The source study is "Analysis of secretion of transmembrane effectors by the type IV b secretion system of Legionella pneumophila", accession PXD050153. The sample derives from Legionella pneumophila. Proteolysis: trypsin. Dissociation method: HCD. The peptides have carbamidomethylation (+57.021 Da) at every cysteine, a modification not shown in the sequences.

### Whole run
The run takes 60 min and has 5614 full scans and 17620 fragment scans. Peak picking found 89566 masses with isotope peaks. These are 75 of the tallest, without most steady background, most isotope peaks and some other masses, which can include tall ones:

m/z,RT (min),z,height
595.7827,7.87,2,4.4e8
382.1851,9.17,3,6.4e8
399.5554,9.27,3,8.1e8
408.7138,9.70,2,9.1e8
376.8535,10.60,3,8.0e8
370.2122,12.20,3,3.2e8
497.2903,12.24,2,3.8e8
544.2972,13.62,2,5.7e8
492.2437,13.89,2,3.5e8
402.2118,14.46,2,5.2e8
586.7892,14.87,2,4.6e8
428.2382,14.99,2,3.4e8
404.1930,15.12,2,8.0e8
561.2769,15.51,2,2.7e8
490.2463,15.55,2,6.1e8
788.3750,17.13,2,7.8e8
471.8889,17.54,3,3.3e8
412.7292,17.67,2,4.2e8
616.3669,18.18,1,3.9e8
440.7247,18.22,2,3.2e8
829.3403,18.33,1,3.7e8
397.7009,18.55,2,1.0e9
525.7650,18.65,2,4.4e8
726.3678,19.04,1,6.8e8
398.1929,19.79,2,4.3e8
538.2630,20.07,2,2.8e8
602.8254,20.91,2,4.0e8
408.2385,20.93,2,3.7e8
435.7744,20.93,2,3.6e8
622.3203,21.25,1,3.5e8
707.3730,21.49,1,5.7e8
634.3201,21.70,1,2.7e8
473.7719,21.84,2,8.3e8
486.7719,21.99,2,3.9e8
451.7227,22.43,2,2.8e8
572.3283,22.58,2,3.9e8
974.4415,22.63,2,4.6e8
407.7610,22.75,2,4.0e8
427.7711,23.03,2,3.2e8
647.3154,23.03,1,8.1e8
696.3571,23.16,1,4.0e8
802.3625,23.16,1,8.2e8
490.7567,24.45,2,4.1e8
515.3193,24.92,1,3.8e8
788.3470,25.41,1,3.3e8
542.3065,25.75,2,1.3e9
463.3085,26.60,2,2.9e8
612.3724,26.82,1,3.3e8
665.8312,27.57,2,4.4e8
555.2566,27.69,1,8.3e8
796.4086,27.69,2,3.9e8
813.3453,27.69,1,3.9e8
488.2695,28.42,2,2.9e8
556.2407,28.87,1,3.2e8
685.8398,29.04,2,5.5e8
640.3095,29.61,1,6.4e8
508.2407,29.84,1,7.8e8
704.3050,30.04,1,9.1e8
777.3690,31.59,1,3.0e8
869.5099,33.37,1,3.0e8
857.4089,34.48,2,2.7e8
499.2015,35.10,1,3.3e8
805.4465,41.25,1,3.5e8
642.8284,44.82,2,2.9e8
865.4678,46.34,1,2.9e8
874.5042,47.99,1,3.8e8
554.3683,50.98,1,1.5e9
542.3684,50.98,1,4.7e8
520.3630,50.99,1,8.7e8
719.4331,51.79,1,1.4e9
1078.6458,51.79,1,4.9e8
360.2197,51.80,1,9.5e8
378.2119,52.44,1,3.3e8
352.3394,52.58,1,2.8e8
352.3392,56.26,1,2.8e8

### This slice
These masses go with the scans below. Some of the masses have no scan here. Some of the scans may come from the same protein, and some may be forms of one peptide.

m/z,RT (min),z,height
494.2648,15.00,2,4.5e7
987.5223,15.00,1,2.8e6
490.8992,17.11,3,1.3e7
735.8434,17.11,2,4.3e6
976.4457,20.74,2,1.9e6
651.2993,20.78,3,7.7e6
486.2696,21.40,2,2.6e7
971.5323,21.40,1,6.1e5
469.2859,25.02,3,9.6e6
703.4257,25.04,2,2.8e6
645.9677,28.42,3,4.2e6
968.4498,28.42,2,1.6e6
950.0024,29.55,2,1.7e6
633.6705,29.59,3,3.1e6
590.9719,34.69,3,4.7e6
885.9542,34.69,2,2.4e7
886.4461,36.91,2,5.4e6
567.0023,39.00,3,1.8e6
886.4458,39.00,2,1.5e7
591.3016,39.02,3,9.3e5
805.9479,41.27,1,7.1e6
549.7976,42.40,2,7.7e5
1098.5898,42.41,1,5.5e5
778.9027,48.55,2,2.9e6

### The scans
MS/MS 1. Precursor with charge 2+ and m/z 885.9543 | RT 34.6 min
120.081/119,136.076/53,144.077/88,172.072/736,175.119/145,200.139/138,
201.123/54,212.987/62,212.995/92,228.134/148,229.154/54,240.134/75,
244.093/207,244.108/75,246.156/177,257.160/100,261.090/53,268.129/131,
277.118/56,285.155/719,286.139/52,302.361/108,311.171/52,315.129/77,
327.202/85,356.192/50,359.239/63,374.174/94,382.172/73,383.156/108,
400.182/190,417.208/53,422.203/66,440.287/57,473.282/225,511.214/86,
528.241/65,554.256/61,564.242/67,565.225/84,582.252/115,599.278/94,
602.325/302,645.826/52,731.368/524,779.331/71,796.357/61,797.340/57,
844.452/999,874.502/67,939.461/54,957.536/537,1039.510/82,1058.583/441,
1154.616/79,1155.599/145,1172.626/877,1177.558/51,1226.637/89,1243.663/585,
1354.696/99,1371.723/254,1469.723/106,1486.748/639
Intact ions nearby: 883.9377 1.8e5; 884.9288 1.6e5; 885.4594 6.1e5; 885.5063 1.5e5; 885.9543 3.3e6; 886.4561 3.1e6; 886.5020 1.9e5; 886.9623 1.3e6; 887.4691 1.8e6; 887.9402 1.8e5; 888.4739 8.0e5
Peak assignments: 144.077 is a2, 172.072 is b2, 175.119 is y1, 200.139 is NI-CO internal, 228.134 is NI internal, 244.093 is DQ internal, 246.156 is y2, 257.160 is a3, 268.129 is b3-NH3, 285.155 is b3, 286.139 is GID internal, 315.129 is DQA internal, 359.239 is y3, 382.172 is b4-H2O, 383.156 is b4-NH3, 400.182 is b4, 473.282 is y4, 511.214 is b5-NH3, 528.241 is b5, 582.252 is b6-NH3, 599.278 is b6, 602.325 is y5, 731.368 is y6, 796.357 is b8-H2O, 797.340 is b8-NH3, 844.452 is y7, 957.536 is y8, 1058.583 is y9, 1154.616 is y10-H2O, 1155.599 is y10-NH3, 1172.626 is y10, 1226.637 is y11-NH3, 1243.663 is y11, 1354.696 is y12-NH3, 1371.723 is y12, 1469.723 is y13-NH3, 1486.748 is y13
First choice: NGIDQANTILEENIAR (confidence 99%)

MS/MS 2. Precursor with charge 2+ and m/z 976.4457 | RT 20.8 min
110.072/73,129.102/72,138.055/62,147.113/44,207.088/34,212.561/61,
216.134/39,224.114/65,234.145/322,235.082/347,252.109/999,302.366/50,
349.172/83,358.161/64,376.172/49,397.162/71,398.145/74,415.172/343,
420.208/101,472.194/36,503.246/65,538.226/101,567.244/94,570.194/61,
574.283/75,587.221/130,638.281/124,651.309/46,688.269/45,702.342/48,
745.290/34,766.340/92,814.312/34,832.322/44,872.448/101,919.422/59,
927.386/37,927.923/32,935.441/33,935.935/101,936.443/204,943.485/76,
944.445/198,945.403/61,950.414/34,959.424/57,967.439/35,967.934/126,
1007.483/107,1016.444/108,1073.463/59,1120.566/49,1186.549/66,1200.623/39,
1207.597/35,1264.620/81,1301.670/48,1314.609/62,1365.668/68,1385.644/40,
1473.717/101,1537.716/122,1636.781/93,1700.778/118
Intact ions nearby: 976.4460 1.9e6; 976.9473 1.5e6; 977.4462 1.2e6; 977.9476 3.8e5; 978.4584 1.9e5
Peak assignments: 110.072 is immonium H, 129.102 is y1-H2O, 147.113 is y1, 216.134 is y2-H2O, 224.114 is a2, 234.145 is y2, 235.082 is b2-NH3, 252.109 is b2, 349.172 is y3, 397.162 is b3-H2O, 398.145 is b3-NH3, 415.172 is b3, 420.208 is y4, 472.194 is b4, 503.246 is y5-CH4SO, 567.244 is y5, 570.194 is b5-NH3, 574.283 is y6-CH4SO, 587.221 is b5, 638.281 is y6, 688.269 is b6, 702.342 is y7-CH4SO, 745.290 is b7, 766.340 is y7, 814.312 is b8-H2O, 832.322 is b8, 872.448 is y9-CH4SO, 919.422 is y18²⁺, 936.443 is y9, 943.485 is y10-CH4SO, 944.445 is prec-CH4SO²⁺, 945.403 is b9, 967.439 is prec-H2O²⁺, 967.934 is prec-NH3²⁺, 1007.483 is y10, 1016.444 is b10, 1073.463 is b11, 1120.566 is y11, 1186.549 is b12, 1200.623 is y13-CH4SO, 1207.597 is y12, 1264.620 is y13, 1301.670 is y14-CH4SO, 1314.609 is b13, 1365.668 is y14, 1385.644 is b14, 1473.717 is y16-CH4SO, 1537.716 is y16, 1636.781 is y17-CH4SO, 1700.778 is y17
First choice: NHYGDTGSLAGLQAM[Oxidation]ADSK (confidence 99%)

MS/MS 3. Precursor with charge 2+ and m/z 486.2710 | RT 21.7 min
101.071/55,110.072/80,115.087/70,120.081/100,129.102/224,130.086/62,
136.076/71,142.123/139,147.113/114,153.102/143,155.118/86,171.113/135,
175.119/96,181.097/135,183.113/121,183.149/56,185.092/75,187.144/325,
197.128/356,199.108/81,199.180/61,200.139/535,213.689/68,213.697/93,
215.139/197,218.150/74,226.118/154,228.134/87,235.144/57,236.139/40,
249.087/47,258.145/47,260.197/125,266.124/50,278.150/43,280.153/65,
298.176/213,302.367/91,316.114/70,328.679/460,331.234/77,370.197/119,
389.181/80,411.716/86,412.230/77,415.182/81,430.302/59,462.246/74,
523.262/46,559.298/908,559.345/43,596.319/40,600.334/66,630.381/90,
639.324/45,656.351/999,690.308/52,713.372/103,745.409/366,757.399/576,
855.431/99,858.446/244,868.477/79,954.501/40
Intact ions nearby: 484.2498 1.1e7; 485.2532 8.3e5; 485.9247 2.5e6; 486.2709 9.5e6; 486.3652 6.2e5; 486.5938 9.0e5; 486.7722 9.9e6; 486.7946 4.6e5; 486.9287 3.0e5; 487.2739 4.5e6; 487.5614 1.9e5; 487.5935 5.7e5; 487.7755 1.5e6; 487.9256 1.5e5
Peak assignments: 171.113 is TP-CO internal, 175.119 is y1, 181.097 is TP-H2O internal, 187.144 is a2, 197.128 is b2-H2O, 199.108 is TP internal, 215.139 is b2, 280.153 is y4²⁺, 298.176 is b3-H2O, 328.679 is y5²⁺, 370.197 is y6-H2O²⁺, 462.246 is y3, 559.298 is y4, 639.324 is y5-NH3, 656.351 is y5, 757.399 is y6, 858.446 is y7
First choice: ITTPPTWR (confidence 99%)

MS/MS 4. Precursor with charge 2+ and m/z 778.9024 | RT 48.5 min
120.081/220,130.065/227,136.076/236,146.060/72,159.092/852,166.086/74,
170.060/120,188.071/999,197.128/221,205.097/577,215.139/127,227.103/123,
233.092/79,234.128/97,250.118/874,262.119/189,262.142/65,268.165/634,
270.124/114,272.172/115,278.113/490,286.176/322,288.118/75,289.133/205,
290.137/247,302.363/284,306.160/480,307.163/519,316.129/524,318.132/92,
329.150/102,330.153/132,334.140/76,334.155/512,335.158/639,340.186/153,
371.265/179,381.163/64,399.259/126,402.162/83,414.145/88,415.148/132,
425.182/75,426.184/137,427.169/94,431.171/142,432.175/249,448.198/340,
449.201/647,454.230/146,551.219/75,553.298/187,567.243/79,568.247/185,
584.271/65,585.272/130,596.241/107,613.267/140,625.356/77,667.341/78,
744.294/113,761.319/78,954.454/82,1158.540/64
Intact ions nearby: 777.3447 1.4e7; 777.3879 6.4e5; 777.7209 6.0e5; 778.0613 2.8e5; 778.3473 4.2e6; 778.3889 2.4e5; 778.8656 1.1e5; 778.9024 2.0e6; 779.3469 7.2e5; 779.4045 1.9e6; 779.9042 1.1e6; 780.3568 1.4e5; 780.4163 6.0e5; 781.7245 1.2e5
Peak assignments: 159.092 is immonium W, 197.128 is b2-H2O, 205.097 is y1, 215.139 is b2, 268.165 is b3-H2O, 286.176 is b3, 288.118 is SAE internal, 316.129 is y2-H2O, 334.140 is y2, 340.186 is LPE internal, 371.265 is a4, 399.259 is b4, 402.162 is NSAE internal, 454.230 is PELN internal, 553.298 is PELNV internal, 625.356 is b6, 667.341 is PELNVN internal, 1158.540 is y10
First choice: ITALPELNVNSAEW (confidence 90%)

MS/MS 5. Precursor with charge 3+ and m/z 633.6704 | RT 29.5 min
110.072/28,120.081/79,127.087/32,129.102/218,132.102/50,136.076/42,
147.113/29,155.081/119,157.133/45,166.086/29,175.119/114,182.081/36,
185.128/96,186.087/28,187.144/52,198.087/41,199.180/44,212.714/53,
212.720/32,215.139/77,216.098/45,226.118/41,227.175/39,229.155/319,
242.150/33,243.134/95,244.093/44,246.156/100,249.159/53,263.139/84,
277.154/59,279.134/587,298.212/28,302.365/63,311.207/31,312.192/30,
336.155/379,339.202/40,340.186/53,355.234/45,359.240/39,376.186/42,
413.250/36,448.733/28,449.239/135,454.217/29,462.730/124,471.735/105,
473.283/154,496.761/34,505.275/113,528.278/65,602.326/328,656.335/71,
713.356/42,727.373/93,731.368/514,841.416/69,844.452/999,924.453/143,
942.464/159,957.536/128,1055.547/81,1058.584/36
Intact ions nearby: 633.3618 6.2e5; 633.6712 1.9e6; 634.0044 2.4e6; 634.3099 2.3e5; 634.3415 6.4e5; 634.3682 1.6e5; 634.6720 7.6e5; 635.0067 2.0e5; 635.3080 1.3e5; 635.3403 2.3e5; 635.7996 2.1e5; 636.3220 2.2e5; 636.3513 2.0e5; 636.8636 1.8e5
Relative to scan 1, the neutral mass is about 128.10 Da heavier. The peaks in common include that scan's y2, y3, y4, y5, y6, y7, y8 and y9. Moved by the same mass: that scan's b3 to 413.250 (b4 here), b4 to 528.278 (b5 here), b5 to 656.335 (b6 here), b6 to 727.373 (b7 here).
Peak assignments: 157.133 is IA-CO internal, 175.119 is y1, 185.128 is IA internal, 186.087 is AN internal, 187.144 is TI-CO internal, 198.087 is NT-H2O internal, 199.180 is IL-CO internal, 215.139 is TI internal, 216.098 is NT internal, 226.118 is b2-NH3, 227.175 is IL internal, 243.134 is LE internal, 244.093 is DQ internal, 246.156 is y2, 359.240 is y3, 413.250 is b4, 462.730 is b9-H2O²⁺, 471.735 is b9²⁺, 473.283 is y4, 528.278 is b5, 602.326 is y5, 656.335 is b6, 713.356 is y6-H2O, 727.373 is b7, 731.368 is y6, 841.416 is b8, 844.452 is y7, 924.453 is b9-H2O, 942.464 is b9, 957.536 is y8, 1055.547 is b10, 1058.584 is y9
First choice: KNGIDQANTILEENIAR (confidence 99%)

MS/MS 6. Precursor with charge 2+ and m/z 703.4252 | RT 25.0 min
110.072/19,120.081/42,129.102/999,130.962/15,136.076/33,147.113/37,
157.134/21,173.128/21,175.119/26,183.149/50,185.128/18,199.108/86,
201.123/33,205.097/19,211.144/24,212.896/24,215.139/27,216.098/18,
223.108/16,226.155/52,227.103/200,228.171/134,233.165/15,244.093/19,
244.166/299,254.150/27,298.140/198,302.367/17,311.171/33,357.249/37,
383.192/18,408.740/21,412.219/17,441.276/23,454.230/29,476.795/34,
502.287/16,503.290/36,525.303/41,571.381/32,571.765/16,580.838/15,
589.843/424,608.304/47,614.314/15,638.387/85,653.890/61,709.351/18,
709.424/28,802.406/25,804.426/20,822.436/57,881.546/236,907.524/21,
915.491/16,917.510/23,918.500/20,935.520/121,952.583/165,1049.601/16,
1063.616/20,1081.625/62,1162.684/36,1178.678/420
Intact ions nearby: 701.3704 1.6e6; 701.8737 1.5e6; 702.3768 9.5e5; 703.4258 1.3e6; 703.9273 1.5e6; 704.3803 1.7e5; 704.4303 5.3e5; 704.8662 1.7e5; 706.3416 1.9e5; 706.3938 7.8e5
Peak assignments: 129.102 is y1-H2O, 147.113 is y1, 173.128 is VT-CO internal, 199.108 is PE-CO internal, 201.123 is VT internal, 211.144 is b2-NH3, 215.139 is TL internal, 226.155 is y2-H2O, 227.103 is PE internal, 228.171 is b2, 244.166 is y2, 298.140 is PEA internal, 311.171 is PNV internal, 357.249 is y3, 412.219 is PNVT internal, 441.276 is y8²⁺, 476.795 is y9²⁺, 525.303 is b5, 571.381 is y5, 580.838 is y11-H2O²⁺, 589.843 is y11²⁺, 608.304 is PEAPNV internal, 638.387 is PNVTLL internal, 653.890 is y12²⁺, 881.546 is y8, 918.500 is b9-H2O, 952.583 is y9, 1049.601 is b10, 1063.616 is y10-H2O, 1081.625 is y10, 1162.684 is b11, 1178.678 is y11
First choice: VKPEAPNVTLLPK (confidence 99%)

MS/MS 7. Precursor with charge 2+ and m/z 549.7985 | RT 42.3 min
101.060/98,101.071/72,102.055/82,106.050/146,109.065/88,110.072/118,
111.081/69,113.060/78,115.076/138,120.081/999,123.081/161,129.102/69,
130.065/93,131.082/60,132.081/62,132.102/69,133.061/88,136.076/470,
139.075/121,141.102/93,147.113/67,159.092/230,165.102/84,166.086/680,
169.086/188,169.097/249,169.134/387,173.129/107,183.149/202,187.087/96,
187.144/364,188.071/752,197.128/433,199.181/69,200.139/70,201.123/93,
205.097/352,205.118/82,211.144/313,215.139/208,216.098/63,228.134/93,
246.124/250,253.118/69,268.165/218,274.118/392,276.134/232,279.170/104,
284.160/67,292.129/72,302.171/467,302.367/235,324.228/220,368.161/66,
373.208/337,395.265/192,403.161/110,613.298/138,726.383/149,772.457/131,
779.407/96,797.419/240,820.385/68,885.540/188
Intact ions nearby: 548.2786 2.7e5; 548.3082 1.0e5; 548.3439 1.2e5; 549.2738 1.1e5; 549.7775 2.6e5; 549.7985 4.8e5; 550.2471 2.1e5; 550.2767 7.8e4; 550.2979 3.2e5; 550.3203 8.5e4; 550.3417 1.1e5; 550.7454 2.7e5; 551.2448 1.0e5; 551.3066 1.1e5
Peak assignments: 106.050 is y1, 159.092 is immonium W, 205.118 is y2, 246.124 is a2, 268.165 is APV internal, 274.118 is b2, 284.160 is y3-H2O, 302.171 is y3, 324.228 is PII internal, 373.208 is y4, 395.265 is PIIA internal, 403.161 is b3, 613.298 is b5, 726.383 is b6, 779.407 is b7-H2O, 797.419 is b7
First choice: SWQ[Deamidated]PIIAPVS (confidence 90%)

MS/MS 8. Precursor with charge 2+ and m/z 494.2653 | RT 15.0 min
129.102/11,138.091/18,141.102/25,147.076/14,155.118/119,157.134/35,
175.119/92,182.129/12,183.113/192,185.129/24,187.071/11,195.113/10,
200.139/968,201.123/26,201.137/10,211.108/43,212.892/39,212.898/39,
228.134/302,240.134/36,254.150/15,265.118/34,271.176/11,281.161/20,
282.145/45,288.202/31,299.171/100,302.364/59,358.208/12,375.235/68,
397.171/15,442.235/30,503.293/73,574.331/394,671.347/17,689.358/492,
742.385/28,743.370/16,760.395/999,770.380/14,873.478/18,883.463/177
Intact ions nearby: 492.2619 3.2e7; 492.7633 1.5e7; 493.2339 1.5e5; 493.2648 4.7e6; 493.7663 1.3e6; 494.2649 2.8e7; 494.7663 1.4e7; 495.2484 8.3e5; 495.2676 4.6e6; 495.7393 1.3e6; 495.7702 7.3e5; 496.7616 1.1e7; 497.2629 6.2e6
Peak assignments: 157.134 is LA-CO internal, 175.119 is y1, 183.113 is SI-H2O internal, 185.129 is LA internal, 187.071 is AD internal, 200.139 is a2, 201.123 is SI internal, 211.108 is b2-NH3, 228.134 is b2, 271.176 is a3, 281.161 is b3-H2O, 282.145 is b3-NH3, 288.202 is y2, 299.171 is b3, 358.208 is y3-NH3, 375.235 is y3, 397.171 is b4-NH3, 503.293 is y4, 574.331 is y5, 671.347 is y6-H2O, 689.358 is y6, 742.385 is y7-H2O, 743.370 is y7-NH3, 760.395 is y7, 873.478 is y8
First choice: NLADAQSIR (confidence 99%)

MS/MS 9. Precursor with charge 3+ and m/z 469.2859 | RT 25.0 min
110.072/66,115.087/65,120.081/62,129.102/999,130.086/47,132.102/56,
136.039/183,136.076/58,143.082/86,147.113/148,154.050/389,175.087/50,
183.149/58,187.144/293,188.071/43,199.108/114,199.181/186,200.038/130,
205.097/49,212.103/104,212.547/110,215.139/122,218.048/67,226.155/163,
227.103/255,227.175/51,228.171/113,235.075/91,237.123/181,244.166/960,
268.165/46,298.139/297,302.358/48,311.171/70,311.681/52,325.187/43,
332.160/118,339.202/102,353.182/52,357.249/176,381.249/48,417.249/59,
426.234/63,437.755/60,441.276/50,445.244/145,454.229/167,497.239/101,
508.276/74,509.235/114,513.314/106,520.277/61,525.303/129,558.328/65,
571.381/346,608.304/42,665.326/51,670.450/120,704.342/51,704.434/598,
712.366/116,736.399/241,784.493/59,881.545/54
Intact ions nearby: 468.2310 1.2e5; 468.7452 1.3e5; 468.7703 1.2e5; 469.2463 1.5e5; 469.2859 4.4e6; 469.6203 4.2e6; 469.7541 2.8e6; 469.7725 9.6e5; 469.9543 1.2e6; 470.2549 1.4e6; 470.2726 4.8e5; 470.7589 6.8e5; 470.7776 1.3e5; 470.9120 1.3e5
Same neutral mass as scan 6, at another charge and at about the same time. Recurring here: that scan's b2, b5, y1, y2, y3, y5, y8 and y8²⁺.
Peak assignments: 129.102 is y1-H2O, 130.086 is y1-NH3, 147.113 is y1, 226.155 is y2-H2O, 228.171 is b2, 244.166 is y2, 298.139 is PEA internal, 311.171 is PNV internal, 311.681 is b6²⁺, 357.249 is y3, 426.234 is KPEA internal, 441.276 is y8²⁺, 508.276 is b5-NH3, 509.235 is PEAPN internal, 525.303 is b5, 571.381 is y5, 608.304 is PEAPNV internal, 670.450 is y6, 736.399 is b7, 784.493 is y7, 881.545 is y8
First choice: VKPEAPNVTLLPK (confidence 99%)

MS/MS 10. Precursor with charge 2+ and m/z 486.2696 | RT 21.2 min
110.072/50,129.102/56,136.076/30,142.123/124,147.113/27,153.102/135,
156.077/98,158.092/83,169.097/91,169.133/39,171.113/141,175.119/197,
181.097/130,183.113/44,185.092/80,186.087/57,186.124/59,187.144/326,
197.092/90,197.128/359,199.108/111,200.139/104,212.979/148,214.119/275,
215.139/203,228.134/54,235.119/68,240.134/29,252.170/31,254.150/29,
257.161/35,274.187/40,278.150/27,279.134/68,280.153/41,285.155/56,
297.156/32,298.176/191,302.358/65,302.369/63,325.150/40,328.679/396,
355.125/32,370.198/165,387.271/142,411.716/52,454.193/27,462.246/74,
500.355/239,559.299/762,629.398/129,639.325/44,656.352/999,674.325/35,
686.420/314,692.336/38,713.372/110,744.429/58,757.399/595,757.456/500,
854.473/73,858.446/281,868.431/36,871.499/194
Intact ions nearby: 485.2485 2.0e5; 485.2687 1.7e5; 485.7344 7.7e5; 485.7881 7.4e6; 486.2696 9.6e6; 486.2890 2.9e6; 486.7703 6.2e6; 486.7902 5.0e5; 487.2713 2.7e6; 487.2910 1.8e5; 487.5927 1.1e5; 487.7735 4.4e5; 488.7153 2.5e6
The same precursor as scan 3. Shared peaks include that scan's y1, y3, y4, y4²⁺, y5, y5²⁺, y6 and y7.
Peak assignments: 158.092 is y1-NH3, 171.113 is TP-CO internal, 175.119 is y1, 181.097 is TP-H2O internal, 187.144 is a2, 197.128 is b2-H2O, 199.108 is TP internal, 215.139 is b2, 280.153 is y4²⁺, 298.176 is b3-H2O, 328.679 is y5²⁺, 370.198 is y6-H2O²⁺, 462.246 is y3, 559.299 is y4, 639.325 is y5-NH3, 656.352 is y5, 757.399 is y6, 858.446 is y7
First choice: ITTPPTWR (confidence 99%)

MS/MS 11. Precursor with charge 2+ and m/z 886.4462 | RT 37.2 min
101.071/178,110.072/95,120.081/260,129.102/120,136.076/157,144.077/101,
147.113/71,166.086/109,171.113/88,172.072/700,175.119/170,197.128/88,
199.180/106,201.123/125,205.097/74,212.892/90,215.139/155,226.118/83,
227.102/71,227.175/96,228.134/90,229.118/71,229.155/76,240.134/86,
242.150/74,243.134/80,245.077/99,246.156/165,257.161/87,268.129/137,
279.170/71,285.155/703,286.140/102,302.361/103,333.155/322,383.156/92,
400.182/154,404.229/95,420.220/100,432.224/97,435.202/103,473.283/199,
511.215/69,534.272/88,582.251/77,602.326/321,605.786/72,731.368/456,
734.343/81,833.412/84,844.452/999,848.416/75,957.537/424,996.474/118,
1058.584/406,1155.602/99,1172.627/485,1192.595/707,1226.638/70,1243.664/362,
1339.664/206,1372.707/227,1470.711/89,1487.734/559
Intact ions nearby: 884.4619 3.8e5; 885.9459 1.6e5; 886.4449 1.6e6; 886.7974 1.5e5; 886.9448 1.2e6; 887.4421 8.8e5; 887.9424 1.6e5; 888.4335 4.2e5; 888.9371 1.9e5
Compared with scan 1, this peptide measures about 0.98 Da heavier. The peaks in common include that scan's y4, y5, y6, y7, y8, y9, y10 and y11. Shifted by that mass: that scan's y12 to 1372.707, y13 to 1487.734.
Peak assignments: 144.077 is a2, 171.113 is GI internal, 172.072 is b2, 175.119 is y1, 197.128 is TI-H2O internal, 199.180 is IL-CO internal, 201.123 is ID-CO internal, 215.139 is TI internal, 227.175 is IL internal, 228.134 is NI internal, 229.118 is ID internal, 243.134 is LE internal, 245.077 is DQ[Deamidated] internal, 246.156 is y2, 257.161 is a3, 268.129 is b3-NH3, 285.155 is b3, 286.140 is GID internal, 383.156 is b4-NH3, 400.182 is b4, 473.283 is y4, 511.215 is b5-H2O, 582.251 is b6-H2O, 602.326 is y5, 731.368 is y6, 844.452 is y7, 957.537 is y8, 1058.584 is y9, 1155.602 is y10-NH3, 1172.627 is y10, 1226.638 is y11-NH3, 1243.664 is y11, 1372.707 is y12, 1470.711 is y13-NH3, 1487.734 is y13
First choice: NGIDQ[Deamidated]ANTILEENIAR (confidence 99%)

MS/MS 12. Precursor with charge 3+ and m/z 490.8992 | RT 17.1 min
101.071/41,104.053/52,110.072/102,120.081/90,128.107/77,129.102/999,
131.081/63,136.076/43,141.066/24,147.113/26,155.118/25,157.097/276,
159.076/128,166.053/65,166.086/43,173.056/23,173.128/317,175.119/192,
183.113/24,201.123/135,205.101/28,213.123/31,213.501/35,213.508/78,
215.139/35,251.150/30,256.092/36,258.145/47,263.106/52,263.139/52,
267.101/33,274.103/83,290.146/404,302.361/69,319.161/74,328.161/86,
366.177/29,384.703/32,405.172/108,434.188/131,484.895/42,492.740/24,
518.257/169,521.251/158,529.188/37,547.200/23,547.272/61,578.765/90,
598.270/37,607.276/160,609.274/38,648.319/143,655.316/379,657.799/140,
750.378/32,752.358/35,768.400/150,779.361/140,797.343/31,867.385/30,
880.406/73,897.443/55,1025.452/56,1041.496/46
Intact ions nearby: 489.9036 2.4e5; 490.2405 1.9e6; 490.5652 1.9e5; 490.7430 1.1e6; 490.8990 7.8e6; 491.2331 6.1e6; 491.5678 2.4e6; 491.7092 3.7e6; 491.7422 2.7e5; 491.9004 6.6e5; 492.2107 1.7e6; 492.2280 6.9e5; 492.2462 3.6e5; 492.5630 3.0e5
Peak assignments: 110.072 is immonium H, 129.102 is a2, 131.081 is TG-CO internal, 141.066 is TG-H2O internal, 157.097 is b2, 159.076 is TG internal, 173.056 is GD internal, 173.128 is VT-CO internal, 175.119 is y1, 183.113 is VT-H2O internal, 201.123 is VT internal, 251.150 is IH internal, 256.092 is TGD-H2O internal, 258.145 is b3, 274.103 is TGD internal, 290.146 is y2, 328.161 is y5²⁺, 366.177 is HID internal, 384.703 is y6²⁺, 405.172 is y3, 484.895 is prec-H2O³⁺, 492.740 is y8²⁺, 518.257 is y4, 521.251 is y9²⁺, 578.765 is y10²⁺, 598.270 is y11-H2O²⁺, 607.276 is y11²⁺, 655.316 is y5, 657.799 is y12²⁺, 768.400 is y6, 897.443 is y7, 1041.496 is y9
First choice: GVTGDGSEIHIDDR (confidence 99%)

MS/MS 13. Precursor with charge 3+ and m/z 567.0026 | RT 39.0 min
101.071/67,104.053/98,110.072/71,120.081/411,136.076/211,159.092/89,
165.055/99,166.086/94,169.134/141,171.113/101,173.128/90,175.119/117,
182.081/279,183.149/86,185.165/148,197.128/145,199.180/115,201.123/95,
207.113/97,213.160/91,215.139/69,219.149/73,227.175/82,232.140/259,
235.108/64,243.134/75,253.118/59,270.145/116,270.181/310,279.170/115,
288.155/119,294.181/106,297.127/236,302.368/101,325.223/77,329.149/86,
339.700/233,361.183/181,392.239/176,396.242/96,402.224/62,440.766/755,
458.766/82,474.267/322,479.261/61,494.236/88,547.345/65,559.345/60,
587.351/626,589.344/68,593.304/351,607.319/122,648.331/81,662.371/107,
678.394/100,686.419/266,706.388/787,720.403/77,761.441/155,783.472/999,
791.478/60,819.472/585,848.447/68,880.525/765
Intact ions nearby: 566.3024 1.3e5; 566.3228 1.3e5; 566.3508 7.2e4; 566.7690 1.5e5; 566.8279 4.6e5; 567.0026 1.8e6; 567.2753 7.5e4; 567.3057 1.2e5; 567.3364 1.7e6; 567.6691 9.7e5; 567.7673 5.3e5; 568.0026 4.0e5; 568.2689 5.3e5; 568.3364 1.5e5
Peak assignments: 110.072 is immonium H, 169.134 is PV-CO internal, 175.119 is y1, 185.165 is a2, 197.128 is PV internal, 199.180 is IL-CO internal, 213.160 is b2, 215.139 is LE-CO internal, 227.175 is IL internal, 232.140 is y2, 243.134 is LE internal, 294.181 is y5²⁺, 361.183 is y3, 392.239 is y7²⁺, 440.766 is y8²⁺, 458.766 is b8²⁺, 474.267 is y4, 479.261 is b4, 494.236 is LEHN internal, 587.351 is y5, 593.304 is b5, 678.394 is a6, 686.419 is y6, 706.388 is b6, 783.472 is y7, 791.478 is a7, 819.472 is b7, 880.525 is y8
First choice: VLEHNILPPVLLEGR (confidence 99%)

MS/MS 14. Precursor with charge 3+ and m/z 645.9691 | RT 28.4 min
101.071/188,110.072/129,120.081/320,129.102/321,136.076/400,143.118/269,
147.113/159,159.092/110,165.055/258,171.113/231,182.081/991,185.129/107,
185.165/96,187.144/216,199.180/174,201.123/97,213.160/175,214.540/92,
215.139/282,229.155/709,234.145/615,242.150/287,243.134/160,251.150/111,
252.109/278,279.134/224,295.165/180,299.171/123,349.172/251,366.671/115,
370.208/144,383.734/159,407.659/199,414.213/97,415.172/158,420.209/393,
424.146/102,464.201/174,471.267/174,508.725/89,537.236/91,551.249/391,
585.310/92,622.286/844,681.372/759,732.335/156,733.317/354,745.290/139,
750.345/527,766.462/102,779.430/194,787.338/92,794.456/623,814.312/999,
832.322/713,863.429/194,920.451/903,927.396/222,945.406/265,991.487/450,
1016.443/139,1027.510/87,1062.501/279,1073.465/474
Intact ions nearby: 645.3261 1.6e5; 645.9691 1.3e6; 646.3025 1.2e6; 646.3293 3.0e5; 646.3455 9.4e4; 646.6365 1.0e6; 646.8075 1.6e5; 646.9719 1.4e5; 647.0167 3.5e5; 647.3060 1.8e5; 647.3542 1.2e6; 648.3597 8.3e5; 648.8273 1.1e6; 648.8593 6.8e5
Relative to scan 2, the neutral mass is about 15.99 Da lighter. Shared peaks include scan 2's b8, b9, b10, b11, y1, y2, y3 and y4. Moved by the same mass: scan 2's y5 to 551.249, y6 to 622.286, y7 to 750.345, y9 to 920.451, y10 to 991.487.
Peak assignments: 101.071 is immonium Q, 110.072 is immonium H, 129.102 is y1-H2O, 136.076 is immonium Y, 143.118 is GL-CO internal, 147.113 is y1, 171.113 is GL internal, 185.129 is LA internal, 201.123 is SL internal, 234.145 is y2, 242.150 is LQ internal, 252.109 is b2, 299.171 is GLQ internal, 349.172 is y3, 366.671 is y7-H2O²⁺, 370.208 is AGLQ internal, 407.659 is b8-H2O²⁺, 415.172 is b3, 420.209 is y4, 464.201 is b9-H2O²⁺, 508.725 is b10²⁺, 537.236 is b11²⁺, 551.249 is y5, 622.286 is y6, 732.335 is y7-H2O, 733.317 is y7-NH3, 745.290 is b7, 750.345 is y7, 814.312 is b8-H2O, 832.322 is b8, 863.429 is y8, 920.451 is y9, 927.396 is b9-H2O, 945.406 is b9, 991.487 is y10, 1016.443 is b10, 1073.465 is b11
First choice: NHYGDTGSLAGLQAMADSK (confidence 99%)

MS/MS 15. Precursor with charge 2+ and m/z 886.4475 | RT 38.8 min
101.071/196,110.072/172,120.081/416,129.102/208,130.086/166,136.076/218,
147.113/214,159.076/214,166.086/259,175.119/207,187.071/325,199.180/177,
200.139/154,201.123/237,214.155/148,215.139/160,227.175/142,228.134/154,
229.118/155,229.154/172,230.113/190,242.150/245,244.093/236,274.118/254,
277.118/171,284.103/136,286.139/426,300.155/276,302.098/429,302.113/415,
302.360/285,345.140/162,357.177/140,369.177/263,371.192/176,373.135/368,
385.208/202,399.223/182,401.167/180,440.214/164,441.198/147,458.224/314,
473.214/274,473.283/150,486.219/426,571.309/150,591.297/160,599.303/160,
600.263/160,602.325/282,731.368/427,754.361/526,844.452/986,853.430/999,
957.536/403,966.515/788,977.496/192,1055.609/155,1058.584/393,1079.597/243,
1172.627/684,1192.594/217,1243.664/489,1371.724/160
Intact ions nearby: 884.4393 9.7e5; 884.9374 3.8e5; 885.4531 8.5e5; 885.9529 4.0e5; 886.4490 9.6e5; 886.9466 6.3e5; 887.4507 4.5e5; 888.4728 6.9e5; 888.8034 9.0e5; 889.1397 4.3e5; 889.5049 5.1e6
Same precursor as scan 11, but 2 min later. A modification may sit on another residue here, which would move the fragments between the two sites. Shared peaks include that scan's y4, y5, y6, y7, y8, y9, y10 and y11.
Peak assignments: 101.071 is immonium Q, 175.119 is y1, 286.139 is b3, 357.177 is IDQ internal, 373.135 is EEN internal, 401.167 is b4, 473.283 is y4, 486.219 is LEEN internal, 600.263 is b6, 602.325 is y5, 731.368 is y6, 844.452 is y7, 957.536 is y8, 1058.584 is y9, 1172.627 is y10, 1243.664 is y11, 1371.724 is y12
First choice: N[Deamidated]GIDQANTILEENIAR (confidence 95%)

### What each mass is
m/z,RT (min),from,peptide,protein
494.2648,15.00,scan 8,NLADAQSIR,dotC
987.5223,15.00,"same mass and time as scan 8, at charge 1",NLADAQSIR,dotC
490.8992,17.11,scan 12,GVTGDGSEIHIDDR,dotC
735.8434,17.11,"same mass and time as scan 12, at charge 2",GVTGDGSEIHIDDR,dotC
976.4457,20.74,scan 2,NHYGDTGSLAGLQAM[Oxidation]ADSK,dotC
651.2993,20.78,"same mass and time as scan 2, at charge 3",NHYGDTGSLAGLQAM[Oxidation]ADSK,dotC
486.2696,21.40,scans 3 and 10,ITTPPTWR,dotC
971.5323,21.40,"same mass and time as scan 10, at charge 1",ITTPPTWR,dotC
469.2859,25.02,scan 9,VKPEAPNVTLLPK,dotC
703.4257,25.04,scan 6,VKPEAPNVTLLPK,dotC
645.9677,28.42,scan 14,NHYGDTGSLAGLQAMADSK,dotC
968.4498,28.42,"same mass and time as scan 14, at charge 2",NHYGDTGSLAGLQAMADSK,dotC
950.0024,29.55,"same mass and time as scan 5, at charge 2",KNGIDQANTILEENIAR,dotC
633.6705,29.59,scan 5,KNGIDQANTILEENIAR,dotC
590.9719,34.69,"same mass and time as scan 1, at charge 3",NGIDQANTILEENIAR,dotC
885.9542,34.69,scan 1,NGIDQANTILEENIAR,dotC
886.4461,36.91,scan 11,NGIDQ[Deamidated]ANTILEENIAR,dotC
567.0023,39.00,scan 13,VLEHNILPPVLLEGR,dotC
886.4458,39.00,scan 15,N[Deamidated]GIDQANTILEENIAR,dotC
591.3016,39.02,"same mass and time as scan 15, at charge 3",N[Deamidated]GIDQANTILEENIAR,dotC
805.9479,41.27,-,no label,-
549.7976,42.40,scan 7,SWQ[Deamidated]PIIAPVS,dotC
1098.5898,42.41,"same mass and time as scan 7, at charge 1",SWQ[Deamidated]PIIAPVS,dotC
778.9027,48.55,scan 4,ITALPELNVNSAEW,dotC

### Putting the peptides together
- Scans 1, 2, 3, 4, 5, 6, 7, 8, 9, 10, 11, 12, 13, 14 and 15: 10 peptides of DotC (dotC, A0A128XJK1). These scans cover residues 23-41, 100-114, 118-126, 141-148, 156-168, 185-201, 232-245, 249-262 and 294-303 of its 303 residues.